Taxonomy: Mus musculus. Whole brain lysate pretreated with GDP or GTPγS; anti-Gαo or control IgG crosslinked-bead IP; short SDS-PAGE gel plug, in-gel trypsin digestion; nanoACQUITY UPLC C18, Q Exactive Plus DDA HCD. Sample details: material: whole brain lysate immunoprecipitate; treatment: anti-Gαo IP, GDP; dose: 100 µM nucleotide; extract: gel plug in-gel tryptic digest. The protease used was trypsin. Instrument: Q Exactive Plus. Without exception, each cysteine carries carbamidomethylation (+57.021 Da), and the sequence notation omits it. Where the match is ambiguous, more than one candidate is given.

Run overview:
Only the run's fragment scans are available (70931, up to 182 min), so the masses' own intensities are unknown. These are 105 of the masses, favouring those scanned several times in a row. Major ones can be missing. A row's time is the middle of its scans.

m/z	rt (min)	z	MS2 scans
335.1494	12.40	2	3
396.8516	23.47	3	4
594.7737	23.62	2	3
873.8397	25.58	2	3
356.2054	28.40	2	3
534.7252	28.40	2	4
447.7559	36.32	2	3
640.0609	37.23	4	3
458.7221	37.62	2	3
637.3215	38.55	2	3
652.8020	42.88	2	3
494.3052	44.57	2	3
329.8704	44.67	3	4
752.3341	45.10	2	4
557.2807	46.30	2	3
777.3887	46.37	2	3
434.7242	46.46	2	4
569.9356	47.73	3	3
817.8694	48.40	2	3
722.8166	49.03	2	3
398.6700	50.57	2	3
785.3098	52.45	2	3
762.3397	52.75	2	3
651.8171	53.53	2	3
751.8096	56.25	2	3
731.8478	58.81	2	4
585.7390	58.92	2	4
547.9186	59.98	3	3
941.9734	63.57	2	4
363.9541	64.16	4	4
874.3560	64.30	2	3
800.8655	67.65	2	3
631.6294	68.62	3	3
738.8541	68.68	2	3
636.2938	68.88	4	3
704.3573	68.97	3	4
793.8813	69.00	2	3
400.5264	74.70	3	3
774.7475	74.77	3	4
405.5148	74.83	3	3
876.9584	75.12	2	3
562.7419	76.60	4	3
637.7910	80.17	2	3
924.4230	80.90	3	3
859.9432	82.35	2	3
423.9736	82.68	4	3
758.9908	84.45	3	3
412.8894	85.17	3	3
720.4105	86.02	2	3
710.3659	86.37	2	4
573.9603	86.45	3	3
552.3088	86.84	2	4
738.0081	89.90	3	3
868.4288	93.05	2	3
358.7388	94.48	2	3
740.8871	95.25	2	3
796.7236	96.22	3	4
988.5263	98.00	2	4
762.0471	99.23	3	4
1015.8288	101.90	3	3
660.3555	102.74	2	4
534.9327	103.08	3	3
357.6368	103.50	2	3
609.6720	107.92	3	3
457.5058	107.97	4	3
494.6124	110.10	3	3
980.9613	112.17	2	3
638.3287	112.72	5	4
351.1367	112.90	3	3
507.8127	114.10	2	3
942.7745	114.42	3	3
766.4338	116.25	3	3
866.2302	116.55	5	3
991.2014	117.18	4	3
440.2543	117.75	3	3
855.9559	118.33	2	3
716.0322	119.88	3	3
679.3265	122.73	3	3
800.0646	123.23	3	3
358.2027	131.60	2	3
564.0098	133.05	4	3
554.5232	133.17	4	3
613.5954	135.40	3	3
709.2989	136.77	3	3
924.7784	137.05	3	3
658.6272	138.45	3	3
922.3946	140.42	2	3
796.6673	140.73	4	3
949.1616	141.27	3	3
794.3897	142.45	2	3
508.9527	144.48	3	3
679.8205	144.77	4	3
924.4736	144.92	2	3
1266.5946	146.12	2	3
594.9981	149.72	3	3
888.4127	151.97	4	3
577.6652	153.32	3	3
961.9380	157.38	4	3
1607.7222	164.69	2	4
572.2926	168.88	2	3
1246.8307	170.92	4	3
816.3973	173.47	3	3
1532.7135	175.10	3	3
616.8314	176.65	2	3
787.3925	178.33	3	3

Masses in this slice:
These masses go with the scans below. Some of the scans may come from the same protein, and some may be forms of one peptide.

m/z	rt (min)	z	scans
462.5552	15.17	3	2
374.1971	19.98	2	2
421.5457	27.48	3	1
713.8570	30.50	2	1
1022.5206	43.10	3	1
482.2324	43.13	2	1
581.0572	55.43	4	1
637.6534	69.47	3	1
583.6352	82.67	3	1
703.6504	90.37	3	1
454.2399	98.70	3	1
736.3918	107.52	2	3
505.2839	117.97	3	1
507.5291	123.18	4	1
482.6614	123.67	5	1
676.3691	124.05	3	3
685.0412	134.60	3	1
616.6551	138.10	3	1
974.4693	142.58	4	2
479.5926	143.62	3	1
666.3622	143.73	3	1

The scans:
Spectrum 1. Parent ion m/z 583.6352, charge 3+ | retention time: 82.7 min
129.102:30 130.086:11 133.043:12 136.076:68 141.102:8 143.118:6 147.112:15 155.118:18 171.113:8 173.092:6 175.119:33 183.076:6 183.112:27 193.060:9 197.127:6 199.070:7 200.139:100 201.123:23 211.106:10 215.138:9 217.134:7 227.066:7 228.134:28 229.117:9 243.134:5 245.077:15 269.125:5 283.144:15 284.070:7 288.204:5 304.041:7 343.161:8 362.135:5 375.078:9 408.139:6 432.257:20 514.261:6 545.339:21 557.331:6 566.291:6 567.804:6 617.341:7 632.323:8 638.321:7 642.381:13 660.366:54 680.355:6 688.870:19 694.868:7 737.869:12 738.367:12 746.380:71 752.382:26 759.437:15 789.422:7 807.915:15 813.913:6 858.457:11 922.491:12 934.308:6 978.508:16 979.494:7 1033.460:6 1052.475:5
Top hit: none found

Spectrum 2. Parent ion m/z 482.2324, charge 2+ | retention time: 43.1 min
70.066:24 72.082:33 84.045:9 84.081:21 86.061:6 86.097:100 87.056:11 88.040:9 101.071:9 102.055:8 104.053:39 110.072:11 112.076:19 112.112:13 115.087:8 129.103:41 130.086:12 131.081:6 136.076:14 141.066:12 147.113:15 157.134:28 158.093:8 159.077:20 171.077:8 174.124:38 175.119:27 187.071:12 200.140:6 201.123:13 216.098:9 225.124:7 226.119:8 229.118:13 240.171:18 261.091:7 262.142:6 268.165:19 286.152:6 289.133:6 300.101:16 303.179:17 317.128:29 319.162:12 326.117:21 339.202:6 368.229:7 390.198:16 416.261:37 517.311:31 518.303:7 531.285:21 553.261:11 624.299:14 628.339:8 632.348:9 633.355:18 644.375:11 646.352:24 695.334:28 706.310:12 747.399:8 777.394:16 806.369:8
Top hit: ADMETLQR
Confidence in the match: 99%
Other possibilities: none in contention
Protein: Threonine--tRNA ligase 1, cytoplasmic (Tars1, Q9D0R2)
Fragment annotation: 84.045 is E-H2O immonium, 86.097 is L/I immonium, 88.040 is D immonium, 101.071 is Q immonium, 102.055 is E immonium, 104.053 is M immonium, 158.093 is y1-NH3, 159.077 is a2, 175.119 is y1, 187.071 is b2, 286.152 is y2-NH3, 300.101 is b3-H2O, 303.179 is y2, 416.261 is y3, 517.311 is y4, 628.339 is y5-H2O, 646.352 is y5, 777.394 is y6

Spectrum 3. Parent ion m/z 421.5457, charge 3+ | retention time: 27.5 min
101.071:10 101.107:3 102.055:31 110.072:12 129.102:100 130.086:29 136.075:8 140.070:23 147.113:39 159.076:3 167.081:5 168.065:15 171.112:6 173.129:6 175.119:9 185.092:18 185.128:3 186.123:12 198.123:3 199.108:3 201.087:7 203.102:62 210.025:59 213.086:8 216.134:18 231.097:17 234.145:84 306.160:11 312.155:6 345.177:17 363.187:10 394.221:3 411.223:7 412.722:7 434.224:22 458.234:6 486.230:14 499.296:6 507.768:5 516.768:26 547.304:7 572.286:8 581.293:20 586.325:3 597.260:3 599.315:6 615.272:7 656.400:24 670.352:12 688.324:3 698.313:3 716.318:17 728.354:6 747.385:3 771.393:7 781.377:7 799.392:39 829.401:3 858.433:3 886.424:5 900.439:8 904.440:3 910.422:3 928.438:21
Top hit: TEERAELAESK
Confidence in the match: 99%
Other possibilities: none in contention
Protein: Tropomyosin 3, gamma (Tpm3, D3Z6I8)
Fragment annotation: 101.107 is K immonium, 102.055 is E immonium, 129.102 is y1-H2O, 130.086 is y1-NH3, 147.113 is y1, 185.128 is int LA, 201.087 is int AE, 203.102 is a2, 213.086 is b2-H2O, 216.134 is y2-H2O, 231.097 is b2, 234.145 is y2, 345.177 is y3-H2O, 363.187 is y3, 434.224 is y4, 486.230 is int EERA, 507.768 is y9-H2O^2, 516.768 is y9^2, 547.304 is y5, 572.286 is y10-H2O^2, 581.293 is y10^2, 688.324 is a6, 698.313 is b6-H2O, 716.318 is b6, 747.385 is y7, 829.401 is b7, 900.439 is b8

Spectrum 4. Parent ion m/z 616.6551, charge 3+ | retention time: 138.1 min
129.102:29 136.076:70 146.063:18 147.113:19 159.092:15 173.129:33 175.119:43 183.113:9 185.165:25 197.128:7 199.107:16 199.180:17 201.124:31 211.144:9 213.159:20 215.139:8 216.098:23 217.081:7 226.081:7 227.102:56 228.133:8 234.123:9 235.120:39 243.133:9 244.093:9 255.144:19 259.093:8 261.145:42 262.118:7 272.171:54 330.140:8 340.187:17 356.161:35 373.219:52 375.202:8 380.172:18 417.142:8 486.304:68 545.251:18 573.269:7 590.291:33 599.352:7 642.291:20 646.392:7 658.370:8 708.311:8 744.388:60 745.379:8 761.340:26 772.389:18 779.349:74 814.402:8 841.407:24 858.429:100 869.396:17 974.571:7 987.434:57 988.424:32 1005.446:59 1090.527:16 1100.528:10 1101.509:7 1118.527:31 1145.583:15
Top hit: ISQNFLSSINEEITPR
Confidence in the match: 99%
Other possibilities: none in contention
Protein: Breakpoint cluster region protein (Bcr, Q6PAJ1)
Fragment annotation: 173.129 is a2, 175.119 is y1, 183.113 is b2-H2O, 201.124 is b2, 255.144 is y2-NH3, 272.171 is y2, 330.140 is int SQN, 373.219 is y3, 375.202 is int NFL, 486.304 is y4, 573.269 is b5-NH3, 590.291 is b5, 744.388 is y6, 772.389 is b7-H2O, 841.407 is y7-NH3, 858.429 is y7, 1145.583 is y10

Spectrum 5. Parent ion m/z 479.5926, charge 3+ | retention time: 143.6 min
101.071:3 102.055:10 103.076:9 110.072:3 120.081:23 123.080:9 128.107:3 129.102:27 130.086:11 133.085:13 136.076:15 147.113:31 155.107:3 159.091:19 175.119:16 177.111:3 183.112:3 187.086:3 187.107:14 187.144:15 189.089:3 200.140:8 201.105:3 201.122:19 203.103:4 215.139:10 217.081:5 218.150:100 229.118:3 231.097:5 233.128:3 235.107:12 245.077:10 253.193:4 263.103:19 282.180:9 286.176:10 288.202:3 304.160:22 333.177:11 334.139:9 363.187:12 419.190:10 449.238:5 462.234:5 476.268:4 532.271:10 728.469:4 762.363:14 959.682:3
Top hit: TLAYIITELDER
Confidence in the match: 99%
Other possibilities: none in contention
Protein: V-type proton ATPase subunit D (Atp6v1d, P57746)
Fragment annotation: 102.055 is E immonium, 136.076 is Y immonium, 175.119 is y1, 187.144 is a2, 215.139 is b2, 286.176 is b3, 304.160 is y2, 419.190 is y3, 449.238 is b4, 532.271 is y4, 762.363 is y6

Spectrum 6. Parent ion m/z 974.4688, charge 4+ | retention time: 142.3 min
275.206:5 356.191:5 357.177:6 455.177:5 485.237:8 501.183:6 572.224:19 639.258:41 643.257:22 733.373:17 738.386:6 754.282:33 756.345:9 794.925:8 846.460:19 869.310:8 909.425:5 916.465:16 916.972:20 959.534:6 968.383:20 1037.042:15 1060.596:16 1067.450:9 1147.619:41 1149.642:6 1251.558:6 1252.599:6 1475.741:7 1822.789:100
Top hit: unknown

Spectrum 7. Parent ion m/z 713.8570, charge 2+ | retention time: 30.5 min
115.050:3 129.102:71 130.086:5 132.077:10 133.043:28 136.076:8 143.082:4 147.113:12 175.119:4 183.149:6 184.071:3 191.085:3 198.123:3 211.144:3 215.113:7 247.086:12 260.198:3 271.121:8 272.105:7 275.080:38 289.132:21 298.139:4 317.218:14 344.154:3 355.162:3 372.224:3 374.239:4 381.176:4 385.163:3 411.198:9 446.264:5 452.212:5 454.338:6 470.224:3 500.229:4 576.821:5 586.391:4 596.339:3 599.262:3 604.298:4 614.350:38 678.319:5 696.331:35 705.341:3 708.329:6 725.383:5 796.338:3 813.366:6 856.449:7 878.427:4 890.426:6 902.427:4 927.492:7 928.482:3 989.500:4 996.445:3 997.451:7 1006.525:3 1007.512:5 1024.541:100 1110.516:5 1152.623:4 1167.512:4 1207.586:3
Top hit: GGCKPANQPAEGLK
Confidence in the match: 99%
Other possibilities: none in contention
Protein: G protein-regulated inducer of neurite outgrowth 3 (Gprin3, Q8BWS5)
Fragment annotation: 115.050 is b2, 129.102 is y1-H2O, 130.086 is y1-NH3, 133.043 is C(cam) immonium, 147.113 is y1, 247.086 is a3, 260.198 is y2, 275.080 is b3, 289.132 is int CK, 298.139 is int PAE, 317.218 is y3, 355.162 is int PAEG, 385.163 is b4-H2O, 411.198 is int PANQ, 446.264 is y4, 500.229 is b5, 576.821 is y11^2, 596.339 is y6-H2O, 614.350 is y6, 705.341 is p-NH3^2, 725.383 is y7-NH3, 796.338 is b8-NH3, 813.366 is b8, 856.449 is y8, 927.492 is y9, 1006.525 is y10-H2O, 1007.512 is y10-NH3, 1024.541 is y10, 1152.623 is y11, 1167.512 is b12

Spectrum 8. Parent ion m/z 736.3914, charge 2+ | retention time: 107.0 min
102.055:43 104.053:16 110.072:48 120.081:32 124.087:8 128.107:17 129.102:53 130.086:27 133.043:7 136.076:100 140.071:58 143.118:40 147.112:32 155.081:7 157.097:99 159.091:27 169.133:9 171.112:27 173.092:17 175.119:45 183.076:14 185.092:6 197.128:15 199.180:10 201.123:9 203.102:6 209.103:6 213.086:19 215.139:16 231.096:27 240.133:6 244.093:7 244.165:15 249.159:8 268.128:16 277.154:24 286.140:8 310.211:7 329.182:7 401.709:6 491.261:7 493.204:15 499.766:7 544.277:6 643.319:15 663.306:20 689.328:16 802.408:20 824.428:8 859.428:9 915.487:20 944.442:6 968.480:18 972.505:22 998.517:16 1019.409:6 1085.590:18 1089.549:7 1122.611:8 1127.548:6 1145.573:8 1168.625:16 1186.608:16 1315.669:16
Top hit: no peptide assigned

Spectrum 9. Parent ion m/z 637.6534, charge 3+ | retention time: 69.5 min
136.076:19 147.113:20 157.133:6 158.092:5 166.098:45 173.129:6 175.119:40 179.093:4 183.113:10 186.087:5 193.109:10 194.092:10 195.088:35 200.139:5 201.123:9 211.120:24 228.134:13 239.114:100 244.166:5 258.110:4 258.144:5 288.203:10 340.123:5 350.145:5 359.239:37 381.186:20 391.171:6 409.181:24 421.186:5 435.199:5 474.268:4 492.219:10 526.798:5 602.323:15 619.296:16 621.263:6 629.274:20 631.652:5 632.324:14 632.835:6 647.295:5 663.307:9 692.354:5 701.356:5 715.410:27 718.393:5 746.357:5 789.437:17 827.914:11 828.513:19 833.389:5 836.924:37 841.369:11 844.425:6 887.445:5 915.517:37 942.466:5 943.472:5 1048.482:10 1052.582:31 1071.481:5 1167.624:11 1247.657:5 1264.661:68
Top hit: HTPSSHPDHSLLQDALR
Confidence in the match: 99%
Other possibilities: none in contention
Protein: Breakpoint cluster region protein (Bcr, Q6PAJ1)
Fragment annotation: 158.092 is y1-NH3, 173.129 is int SL-CO, 175.119 is y1, 183.113 is int SL-H2O, 201.123 is int SL, 211.120 is a2, 239.114 is b2, 288.203 is y2, 340.123 is int DHS, 350.145 is int HPD, 359.239 is y3, 409.181 is int PSSH, 421.186 is b8-H2O^2, 474.268 is y4, 492.219 is b5-H2O, 526.798 is y9^2, 602.323 is y5, 619.296 is a6, 621.263 is int PSSHPD, 629.274 is b6-H2O, 631.652 is p-H2O^3, 632.835 is y11^2, 647.295 is b6, 692.354 is y12-H2O^2, 701.356 is y12^2, 715.410 is y6, 827.914 is y15-H2O^2, 836.924 is y15^2, 841.369 is b8-H2O, 887.445 is y16^2, 915.517 is y8, 1052.582 is y9, 1167.624 is y10, 1264.661 is y11

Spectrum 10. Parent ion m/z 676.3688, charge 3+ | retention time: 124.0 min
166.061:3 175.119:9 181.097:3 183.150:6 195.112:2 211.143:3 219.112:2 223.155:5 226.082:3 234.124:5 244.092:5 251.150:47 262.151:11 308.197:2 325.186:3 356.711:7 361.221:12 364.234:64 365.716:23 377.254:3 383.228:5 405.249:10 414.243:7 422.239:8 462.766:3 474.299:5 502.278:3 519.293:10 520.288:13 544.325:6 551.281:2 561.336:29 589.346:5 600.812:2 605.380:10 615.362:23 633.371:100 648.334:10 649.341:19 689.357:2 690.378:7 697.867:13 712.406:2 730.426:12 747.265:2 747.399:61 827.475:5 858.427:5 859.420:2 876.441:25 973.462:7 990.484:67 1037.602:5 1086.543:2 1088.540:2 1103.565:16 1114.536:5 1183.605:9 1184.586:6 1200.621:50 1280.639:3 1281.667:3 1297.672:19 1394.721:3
Top hit: LHLPTAPPPLNEGESLVSR
Confidence in the match: 99%
Other possibilities: none in contention
Protein: Isoform 2 of Ankyrin-2 (Ank2, Q8C8R3-2)
Fragment annotation: 175.119 is y1, 183.150 is int LP-CO, 195.112 is int PP, 211.143 is int LP, 223.155 is a2, 226.082 is int NE-H2O, 244.092 is int NE, 251.150 is b2, 262.151 is y2, 308.197 is int PPL, 325.186 is int PLN, 356.711 is b7-H2O^2, 361.221 is y3, 364.234 is b3, 365.716 is b7^2, 383.228 is int LPTA, 405.249 is int PPPL, 414.243 is b8^2, 422.239 is int PPLN, 462.766 is b9^2, 474.299 is y4, 519.293 is int PPPLN, 544.325 is b5-H2O, 551.281 is int PPLNE, 561.336 is y5, 600.812 is y11^2, 605.380 is a6, 615.362 is b6-H2O, 633.371 is b6, 648.334 is int PPPLNE, 649.341 is y12^2, 689.357 is y13-NH3^2, 690.378 is y6, 697.867 is y13^2, 712.406 is b7-H2O, 730.426 is b7, 747.399 is y7, 827.475 is b8, 858.427 is y8-H2O, 859.420 is y8-NH3, 876.441 is y8, 973.462 is y9-NH3, 990.484 is y9, 1086.543 is y10-NH3, 1103.565 is y10, 1200.621 is y11, 1280.639 is y12-NH3, 1297.672 is y12, 1394.721 is y13

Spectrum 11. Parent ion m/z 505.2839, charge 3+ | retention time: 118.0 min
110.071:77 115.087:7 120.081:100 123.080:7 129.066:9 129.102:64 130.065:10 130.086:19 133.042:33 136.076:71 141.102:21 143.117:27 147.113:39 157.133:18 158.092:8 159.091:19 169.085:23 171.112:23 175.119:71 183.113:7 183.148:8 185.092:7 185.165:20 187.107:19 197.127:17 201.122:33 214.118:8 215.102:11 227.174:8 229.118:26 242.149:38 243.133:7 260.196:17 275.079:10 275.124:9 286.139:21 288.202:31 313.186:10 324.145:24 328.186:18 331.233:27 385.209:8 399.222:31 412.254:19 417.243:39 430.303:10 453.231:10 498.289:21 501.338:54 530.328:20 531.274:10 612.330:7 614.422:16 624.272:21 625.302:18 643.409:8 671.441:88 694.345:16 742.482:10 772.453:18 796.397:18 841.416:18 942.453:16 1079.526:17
Top hit: IDVAVNCAGIAVAIK
Confidence in the match: 99%
Other possibilities: none in contention
Protein: 3-hydroxyacyl-CoA dehydrogenase type-2 (Hsd17b10, O08756)
Fragment annotation: 129.102 is y1-H2O, 130.086 is y1-NH3, 133.042 is C(cam) immonium, 147.113 is y1, 201.122 is a2, 229.118 is b2, 242.149 is int AGI, 260.196 is y2, 286.139 is int DVA, 313.186 is int AGIA, 328.186 is b3, 331.233 is y3, 385.209 is int DVAV, 399.222 is b4, 430.303 is y4, 498.289 is b5, 501.338 is y5, 612.330 is b6, 614.422 is y6, 671.441 is y7, 742.482 is y8

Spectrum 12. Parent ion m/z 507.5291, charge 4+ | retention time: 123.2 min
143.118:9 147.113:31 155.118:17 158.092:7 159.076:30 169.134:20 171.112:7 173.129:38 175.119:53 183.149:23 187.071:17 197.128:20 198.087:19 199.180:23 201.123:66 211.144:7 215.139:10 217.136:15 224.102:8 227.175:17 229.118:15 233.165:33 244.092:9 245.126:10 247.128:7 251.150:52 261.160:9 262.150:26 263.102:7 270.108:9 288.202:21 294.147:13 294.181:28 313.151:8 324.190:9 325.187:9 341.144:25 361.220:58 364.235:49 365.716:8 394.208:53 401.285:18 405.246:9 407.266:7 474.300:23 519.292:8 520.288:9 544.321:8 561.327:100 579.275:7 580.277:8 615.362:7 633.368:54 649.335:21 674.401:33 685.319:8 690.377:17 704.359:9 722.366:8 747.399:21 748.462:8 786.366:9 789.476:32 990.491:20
The same neutral mass as scan 10, at another charge. Recurring here: scan 10's y2, y3, y4, y5, y6, y7, y9 and y12^2.
Top hit: LHLPTAPPPLNEGESLVSR
Confidence in the match: 99%
Other possibilities: none in contention
Protein: Isoform 2 of Ankyrin-2 (Ank2, Q8C8R3-2)
Fragment annotation: 158.092 is y1-NH3, 175.119 is y1, 245.126 is y2-NH3, 251.150 is b2, 262.150 is y2, 325.187 is int PLN, 361.220 is y3, 364.235 is b3, 365.716 is b7^2, 405.246 is int PPPL, 474.300 is y4, 519.292 is int PPPLN, 544.321 is b5-H2O, 561.327 is y5, 615.362 is b6-H2O, 633.368 is b6, 649.335 is y12^2, 690.377 is y6, 747.399 is y7, 990.491 is y9

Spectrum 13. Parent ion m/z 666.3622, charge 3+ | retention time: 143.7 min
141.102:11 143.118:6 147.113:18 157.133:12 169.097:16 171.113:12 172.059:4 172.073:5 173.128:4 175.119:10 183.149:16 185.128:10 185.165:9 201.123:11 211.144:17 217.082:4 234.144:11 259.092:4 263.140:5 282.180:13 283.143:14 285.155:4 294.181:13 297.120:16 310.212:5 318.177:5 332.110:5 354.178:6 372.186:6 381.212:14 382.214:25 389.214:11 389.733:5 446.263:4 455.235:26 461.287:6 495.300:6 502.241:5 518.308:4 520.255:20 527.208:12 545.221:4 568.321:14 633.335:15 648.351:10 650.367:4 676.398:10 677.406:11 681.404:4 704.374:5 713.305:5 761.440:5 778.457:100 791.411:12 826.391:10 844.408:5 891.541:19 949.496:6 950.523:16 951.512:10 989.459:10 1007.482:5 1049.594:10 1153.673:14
Top hit: LGSGDDISVYVIPLIHGNK
Confidence in the match: 99%
Other possibilities: none in contention
Protein: Protein phosphatase 1H (Ppm1h, Q3UYC0)
Fragment annotation: 143.118 is a2, 147.113 is y1, 171.113 is b2, 172.073 is int GN, 173.128 is int IS-CO, 183.149 is int IP-CO, 201.123 is int IS, 211.144 is int IP, 263.140 is int VY, 310.212 is int VIP, 318.177 is y3, 389.733 is y7^2, 455.235 is y4, 461.287 is int PLIH, 518.308 is int PLIHG, 527.208 is b6-H2O, 545.221 is b6, 568.321 is y5, 681.404 is y6, 778.457 is y7, 826.391 is b9-H2O, 844.408 is b9, 891.541 is y8, 989.459 is b10-H2O, 1153.673 is y10

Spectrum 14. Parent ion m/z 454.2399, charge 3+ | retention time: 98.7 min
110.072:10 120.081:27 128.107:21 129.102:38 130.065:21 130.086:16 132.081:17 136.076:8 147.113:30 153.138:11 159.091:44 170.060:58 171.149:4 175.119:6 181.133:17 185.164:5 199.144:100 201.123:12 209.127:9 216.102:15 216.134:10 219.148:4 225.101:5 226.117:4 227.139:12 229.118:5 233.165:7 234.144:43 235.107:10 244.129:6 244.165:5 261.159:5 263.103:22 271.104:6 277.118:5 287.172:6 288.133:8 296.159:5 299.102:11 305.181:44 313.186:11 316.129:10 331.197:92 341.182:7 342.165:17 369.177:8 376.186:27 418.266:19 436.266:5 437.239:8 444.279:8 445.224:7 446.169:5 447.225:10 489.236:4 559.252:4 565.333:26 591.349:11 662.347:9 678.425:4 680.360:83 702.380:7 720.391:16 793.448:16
Top hit: TVDSAEPRSLASK
Confidence in the match: 90%
Other possibilities: none in contention
Protein: Sperm equatorial segment protein 1 (Spesp1, Q9D5A0)
Fragment annotation: 129.102 is y1-H2O, 130.086 is y1-NH3, 147.113 is y1, 201.123 is b2, 216.134 is y2-H2O, 234.144 is y2, 287.172 is y3-H2O, 305.181 is y3, 418.266 is y4

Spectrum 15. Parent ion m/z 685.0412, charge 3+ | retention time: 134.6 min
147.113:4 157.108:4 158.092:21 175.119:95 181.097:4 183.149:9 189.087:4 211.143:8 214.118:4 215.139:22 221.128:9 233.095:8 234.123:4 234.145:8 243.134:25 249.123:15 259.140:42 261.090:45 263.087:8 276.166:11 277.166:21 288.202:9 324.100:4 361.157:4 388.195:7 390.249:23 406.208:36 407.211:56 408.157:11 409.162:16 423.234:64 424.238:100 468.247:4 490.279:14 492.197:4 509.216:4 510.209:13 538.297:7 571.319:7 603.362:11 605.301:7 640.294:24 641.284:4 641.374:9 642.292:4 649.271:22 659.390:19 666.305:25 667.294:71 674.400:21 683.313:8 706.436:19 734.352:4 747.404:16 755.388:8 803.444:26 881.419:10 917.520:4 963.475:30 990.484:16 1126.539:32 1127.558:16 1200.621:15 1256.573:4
Top hit: (+26.02)-LHLPTAPPPLNEGESLVSR
Confidence in the match: 40%
Other possibilities: none in contention
Protein: Isoform 2 of Ankyrin-2 (Ank2, Q8C8R3-2), if the peptide is right
Fragment annotation: 157.108 is y1-H2O, 158.092 is y1-NH3, 175.119 is y1, 277.166 is b2, 390.249 is b3, 640.294 is int PLNEGE, 641.374 is b6-H2O, 659.390 is b6, 747.404 is y7, 990.484 is y9, 1200.621 is y11

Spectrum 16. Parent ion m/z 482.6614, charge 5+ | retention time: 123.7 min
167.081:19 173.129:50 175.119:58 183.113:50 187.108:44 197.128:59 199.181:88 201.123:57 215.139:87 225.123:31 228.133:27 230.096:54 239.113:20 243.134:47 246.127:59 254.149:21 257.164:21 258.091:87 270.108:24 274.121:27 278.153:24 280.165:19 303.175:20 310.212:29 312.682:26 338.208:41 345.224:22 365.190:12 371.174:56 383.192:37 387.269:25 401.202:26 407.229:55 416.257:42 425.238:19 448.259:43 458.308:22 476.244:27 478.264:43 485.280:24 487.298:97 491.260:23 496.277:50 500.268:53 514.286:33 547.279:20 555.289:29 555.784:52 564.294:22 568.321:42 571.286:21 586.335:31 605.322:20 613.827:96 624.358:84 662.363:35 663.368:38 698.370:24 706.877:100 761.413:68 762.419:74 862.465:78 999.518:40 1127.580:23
Top hit: ELISAPCLISVVQHTHHAIQR
Confidence in the match: 99%
Other possibilities: none in contention
Protein: G protein-regulated inducer of neurite outgrowth 3 (Gprin3, Q8BWS5)
Fragment annotation: 173.129 is int IS-CO, 175.119 is y1, 183.113 is int IS-H2O, 187.108 is int SV, 201.123 is int IS, 215.139 is a2, 225.123 is b2-H2O, 228.133 is int VQ, 230.096 is int PC-CO, 239.113 is int HT, 243.134 is b2, 246.127 is int CL-CO, 258.091 is int PC, 274.121 is int CL, 303.175 is y2, 312.682 is y5^2, 338.208 is b3-H2O, 365.190 is int VQH, 371.174 is int PCL, 416.257 is y3, 425.238 is b4-H2O, 487.298 is y4, 491.260 is y8-H2O^2, 496.277 is b5-H2O, 500.268 is y8^2, 514.286 is b5, 555.289 is y9-H2O^2, 555.784 is y9-NH3^2, 564.294 is y9^2, 571.286 is int PCLIS, 605.322 is y10-NH3^2, 613.827 is y10^2, 624.358 is y5, 663.368 is y11^2, 698.370 is y12-NH3^2, 706.877 is y12^2, 761.413 is y6, 862.465 is y7, 999.518 is y8, 1127.580 is y9

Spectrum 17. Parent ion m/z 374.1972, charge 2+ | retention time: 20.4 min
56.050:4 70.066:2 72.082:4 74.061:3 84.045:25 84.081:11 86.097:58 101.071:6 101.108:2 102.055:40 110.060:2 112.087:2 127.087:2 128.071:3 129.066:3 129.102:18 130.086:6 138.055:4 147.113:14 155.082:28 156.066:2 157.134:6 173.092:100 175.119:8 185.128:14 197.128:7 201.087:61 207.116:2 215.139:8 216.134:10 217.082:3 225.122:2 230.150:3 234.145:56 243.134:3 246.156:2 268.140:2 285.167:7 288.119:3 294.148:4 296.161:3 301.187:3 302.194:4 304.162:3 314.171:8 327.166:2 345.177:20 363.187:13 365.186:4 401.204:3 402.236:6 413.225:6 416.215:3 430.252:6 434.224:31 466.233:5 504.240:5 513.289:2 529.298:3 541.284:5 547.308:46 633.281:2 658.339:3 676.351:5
Compared with scan 3, this peptide measures about 515.24 Da lighter. Shared peaks include scan 3's y1, y2, y3, y4 and y5. Moved by the same mass: scan 3's b6 to 201.087 (b2 here), b7 to 314.171 (b3 here).
Top hit: AELAESK
Confidence in the match: 98%
Other possibilities: none in contention
Protein: Tropomyosin 3, gamma (Tpm3, D3Z6I8) (or a close relative)
Fragment annotation: 84.045 is E-H2O immonium, 84.081 is K-NH3 immonium, 86.097 is L/I immonium, 101.108 is K immonium, 102.055 is E immonium, 129.102 is y1-H2O, 130.086 is y1-NH3, 147.113 is y1, 157.134 is int LA-CO, 173.092 is a2, 185.128 is int LA, 201.087 is b2, 215.139 is int EL-CO, 216.134 is y2-H2O, 217.082 is int ES, 225.122 is int EL-H2O, 234.145 is y2, 243.134 is int EL, 288.119 is int AES, 296.161 is b3-H2O, 314.171 is b3, 345.177 is y3-H2O, 363.187 is y3, 401.204 is int LAES, 416.215 is y4-H2O, 434.224 is y4, 529.298 is y5-H2O, 547.308 is y5, 658.339 is y6-H2O, 676.351 is y6

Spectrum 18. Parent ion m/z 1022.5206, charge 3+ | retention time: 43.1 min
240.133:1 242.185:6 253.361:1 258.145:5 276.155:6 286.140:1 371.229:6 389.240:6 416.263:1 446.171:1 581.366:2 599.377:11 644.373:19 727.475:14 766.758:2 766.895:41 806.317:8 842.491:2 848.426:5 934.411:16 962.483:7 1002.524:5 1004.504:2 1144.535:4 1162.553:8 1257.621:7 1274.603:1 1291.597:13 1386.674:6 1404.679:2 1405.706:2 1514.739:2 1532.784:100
Top hit: no peptide assigned

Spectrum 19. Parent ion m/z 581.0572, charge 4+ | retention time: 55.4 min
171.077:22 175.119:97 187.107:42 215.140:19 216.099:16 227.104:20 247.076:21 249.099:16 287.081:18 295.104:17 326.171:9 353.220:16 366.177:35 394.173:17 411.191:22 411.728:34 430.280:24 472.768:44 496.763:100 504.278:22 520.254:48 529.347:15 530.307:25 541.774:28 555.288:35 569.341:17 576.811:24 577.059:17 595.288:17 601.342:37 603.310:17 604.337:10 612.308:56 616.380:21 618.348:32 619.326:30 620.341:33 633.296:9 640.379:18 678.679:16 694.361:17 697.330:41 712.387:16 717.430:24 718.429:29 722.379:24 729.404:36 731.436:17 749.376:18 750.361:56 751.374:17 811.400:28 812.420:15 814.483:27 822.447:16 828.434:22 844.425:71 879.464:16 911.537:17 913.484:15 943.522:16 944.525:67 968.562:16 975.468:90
Top hit: RPAAAASADRDDRGPPTSVAALR
Confidence in the match: 99%
Other possibilities: none in contention
Protein: Breakpoint cluster region protein (Bcr, Q6PAJ1)
Fragment annotation: 175.119 is y1, 430.280 is y4, 504.278 is y14^3, 529.347 is y5, 541.774 is b11^2, 616.380 is y6, 620.341 is y12^2, 678.679 is b21^3, 697.330 is b14-NH3^2, 717.430 is y7, 722.379 is y22^3, 814.483 is y8, 844.425 is b17-H2O^2, 911.537 is y9, 968.562 is y10

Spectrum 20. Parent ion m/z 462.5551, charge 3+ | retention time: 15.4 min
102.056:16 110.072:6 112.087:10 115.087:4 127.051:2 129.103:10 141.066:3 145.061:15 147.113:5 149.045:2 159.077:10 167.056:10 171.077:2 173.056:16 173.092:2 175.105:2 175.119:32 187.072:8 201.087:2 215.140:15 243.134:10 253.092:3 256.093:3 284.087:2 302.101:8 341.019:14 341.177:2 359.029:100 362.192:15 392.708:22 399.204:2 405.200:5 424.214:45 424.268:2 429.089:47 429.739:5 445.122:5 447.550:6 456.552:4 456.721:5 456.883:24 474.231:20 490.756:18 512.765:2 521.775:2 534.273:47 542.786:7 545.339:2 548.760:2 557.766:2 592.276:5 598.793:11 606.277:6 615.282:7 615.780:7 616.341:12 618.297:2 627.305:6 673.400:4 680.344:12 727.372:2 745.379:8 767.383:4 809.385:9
Top hit: no peptide assigned

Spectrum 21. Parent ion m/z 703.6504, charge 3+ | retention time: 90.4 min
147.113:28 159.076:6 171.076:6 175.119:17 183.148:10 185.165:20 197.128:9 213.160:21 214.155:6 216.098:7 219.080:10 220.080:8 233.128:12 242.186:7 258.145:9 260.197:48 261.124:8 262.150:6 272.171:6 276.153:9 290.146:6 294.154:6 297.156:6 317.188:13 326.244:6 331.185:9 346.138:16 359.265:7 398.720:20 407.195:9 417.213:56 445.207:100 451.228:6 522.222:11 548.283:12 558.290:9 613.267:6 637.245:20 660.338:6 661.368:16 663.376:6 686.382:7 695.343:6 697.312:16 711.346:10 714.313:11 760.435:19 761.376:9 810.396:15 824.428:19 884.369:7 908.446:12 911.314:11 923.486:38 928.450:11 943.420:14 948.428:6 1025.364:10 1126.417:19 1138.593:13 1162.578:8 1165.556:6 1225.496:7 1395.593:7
Top hit: none found

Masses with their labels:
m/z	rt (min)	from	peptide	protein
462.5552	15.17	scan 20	unknown	-
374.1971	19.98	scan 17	AELAESK	Tpm3 (or a close relative)
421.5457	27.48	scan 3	TEERAELAESK	Tpm3
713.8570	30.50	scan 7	GGCKPANQPAEGLK	Gprin3
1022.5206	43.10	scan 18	unknown	-
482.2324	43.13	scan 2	ADMETLQR	Tars1
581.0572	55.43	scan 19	RPAAAASADRDDRGPPTSVAALR	Bcr
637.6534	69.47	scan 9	HTPSSHPDHSLLQDALR	Bcr
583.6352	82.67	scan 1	unknown	-
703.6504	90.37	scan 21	unknown	-
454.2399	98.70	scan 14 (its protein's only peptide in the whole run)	TVDSAEPRSLASK	Spesp1 (rests on one peptide)
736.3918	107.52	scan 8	unknown	-
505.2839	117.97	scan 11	IDVAVNCAGIAVAIK	Hsd17b10
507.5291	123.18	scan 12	LHLPTAPPPLNEGESLVSR	Ank2
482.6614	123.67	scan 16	ELISAPCLISVVQHTHHAIQR	Gprin3
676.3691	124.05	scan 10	LHLPTAPPPLNEGESLVSR	Ank2
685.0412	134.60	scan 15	(+26.02)-LHLPTAPPPLNEGESLVSR (only a guess)	Ank2, if the peptide is right
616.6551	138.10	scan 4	ISQNFLSSINEEITPR	Bcr
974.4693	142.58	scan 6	unknown	-
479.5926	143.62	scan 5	TLAYIITELDER	Atp6v1d
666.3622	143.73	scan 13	LGSGDDISVYVIPLIHGNK	Ppm1h

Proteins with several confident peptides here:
- Scans 3 and 17: 2 peptides of Tropomyosin 3, gamma (Tpm3, D3Z6I8). These scans cover residues 143-153 of its 247 residues. 1 of the peptides could also come from a close relative.
- Scans 4, 9 and 19: 3 peptides of Breakpoint cluster region protein (Bcr, Q6PAJ1). These scans cover residues 133-155 and 662-694 of its 1270 residues.
- Scans 7 and 16: 2 peptides of G protein-regulated inducer of neurite outgrowth 3 (Gprin3, Q8BWS5). These scans cover residues 118-138 and 400-413 of its 763 residues.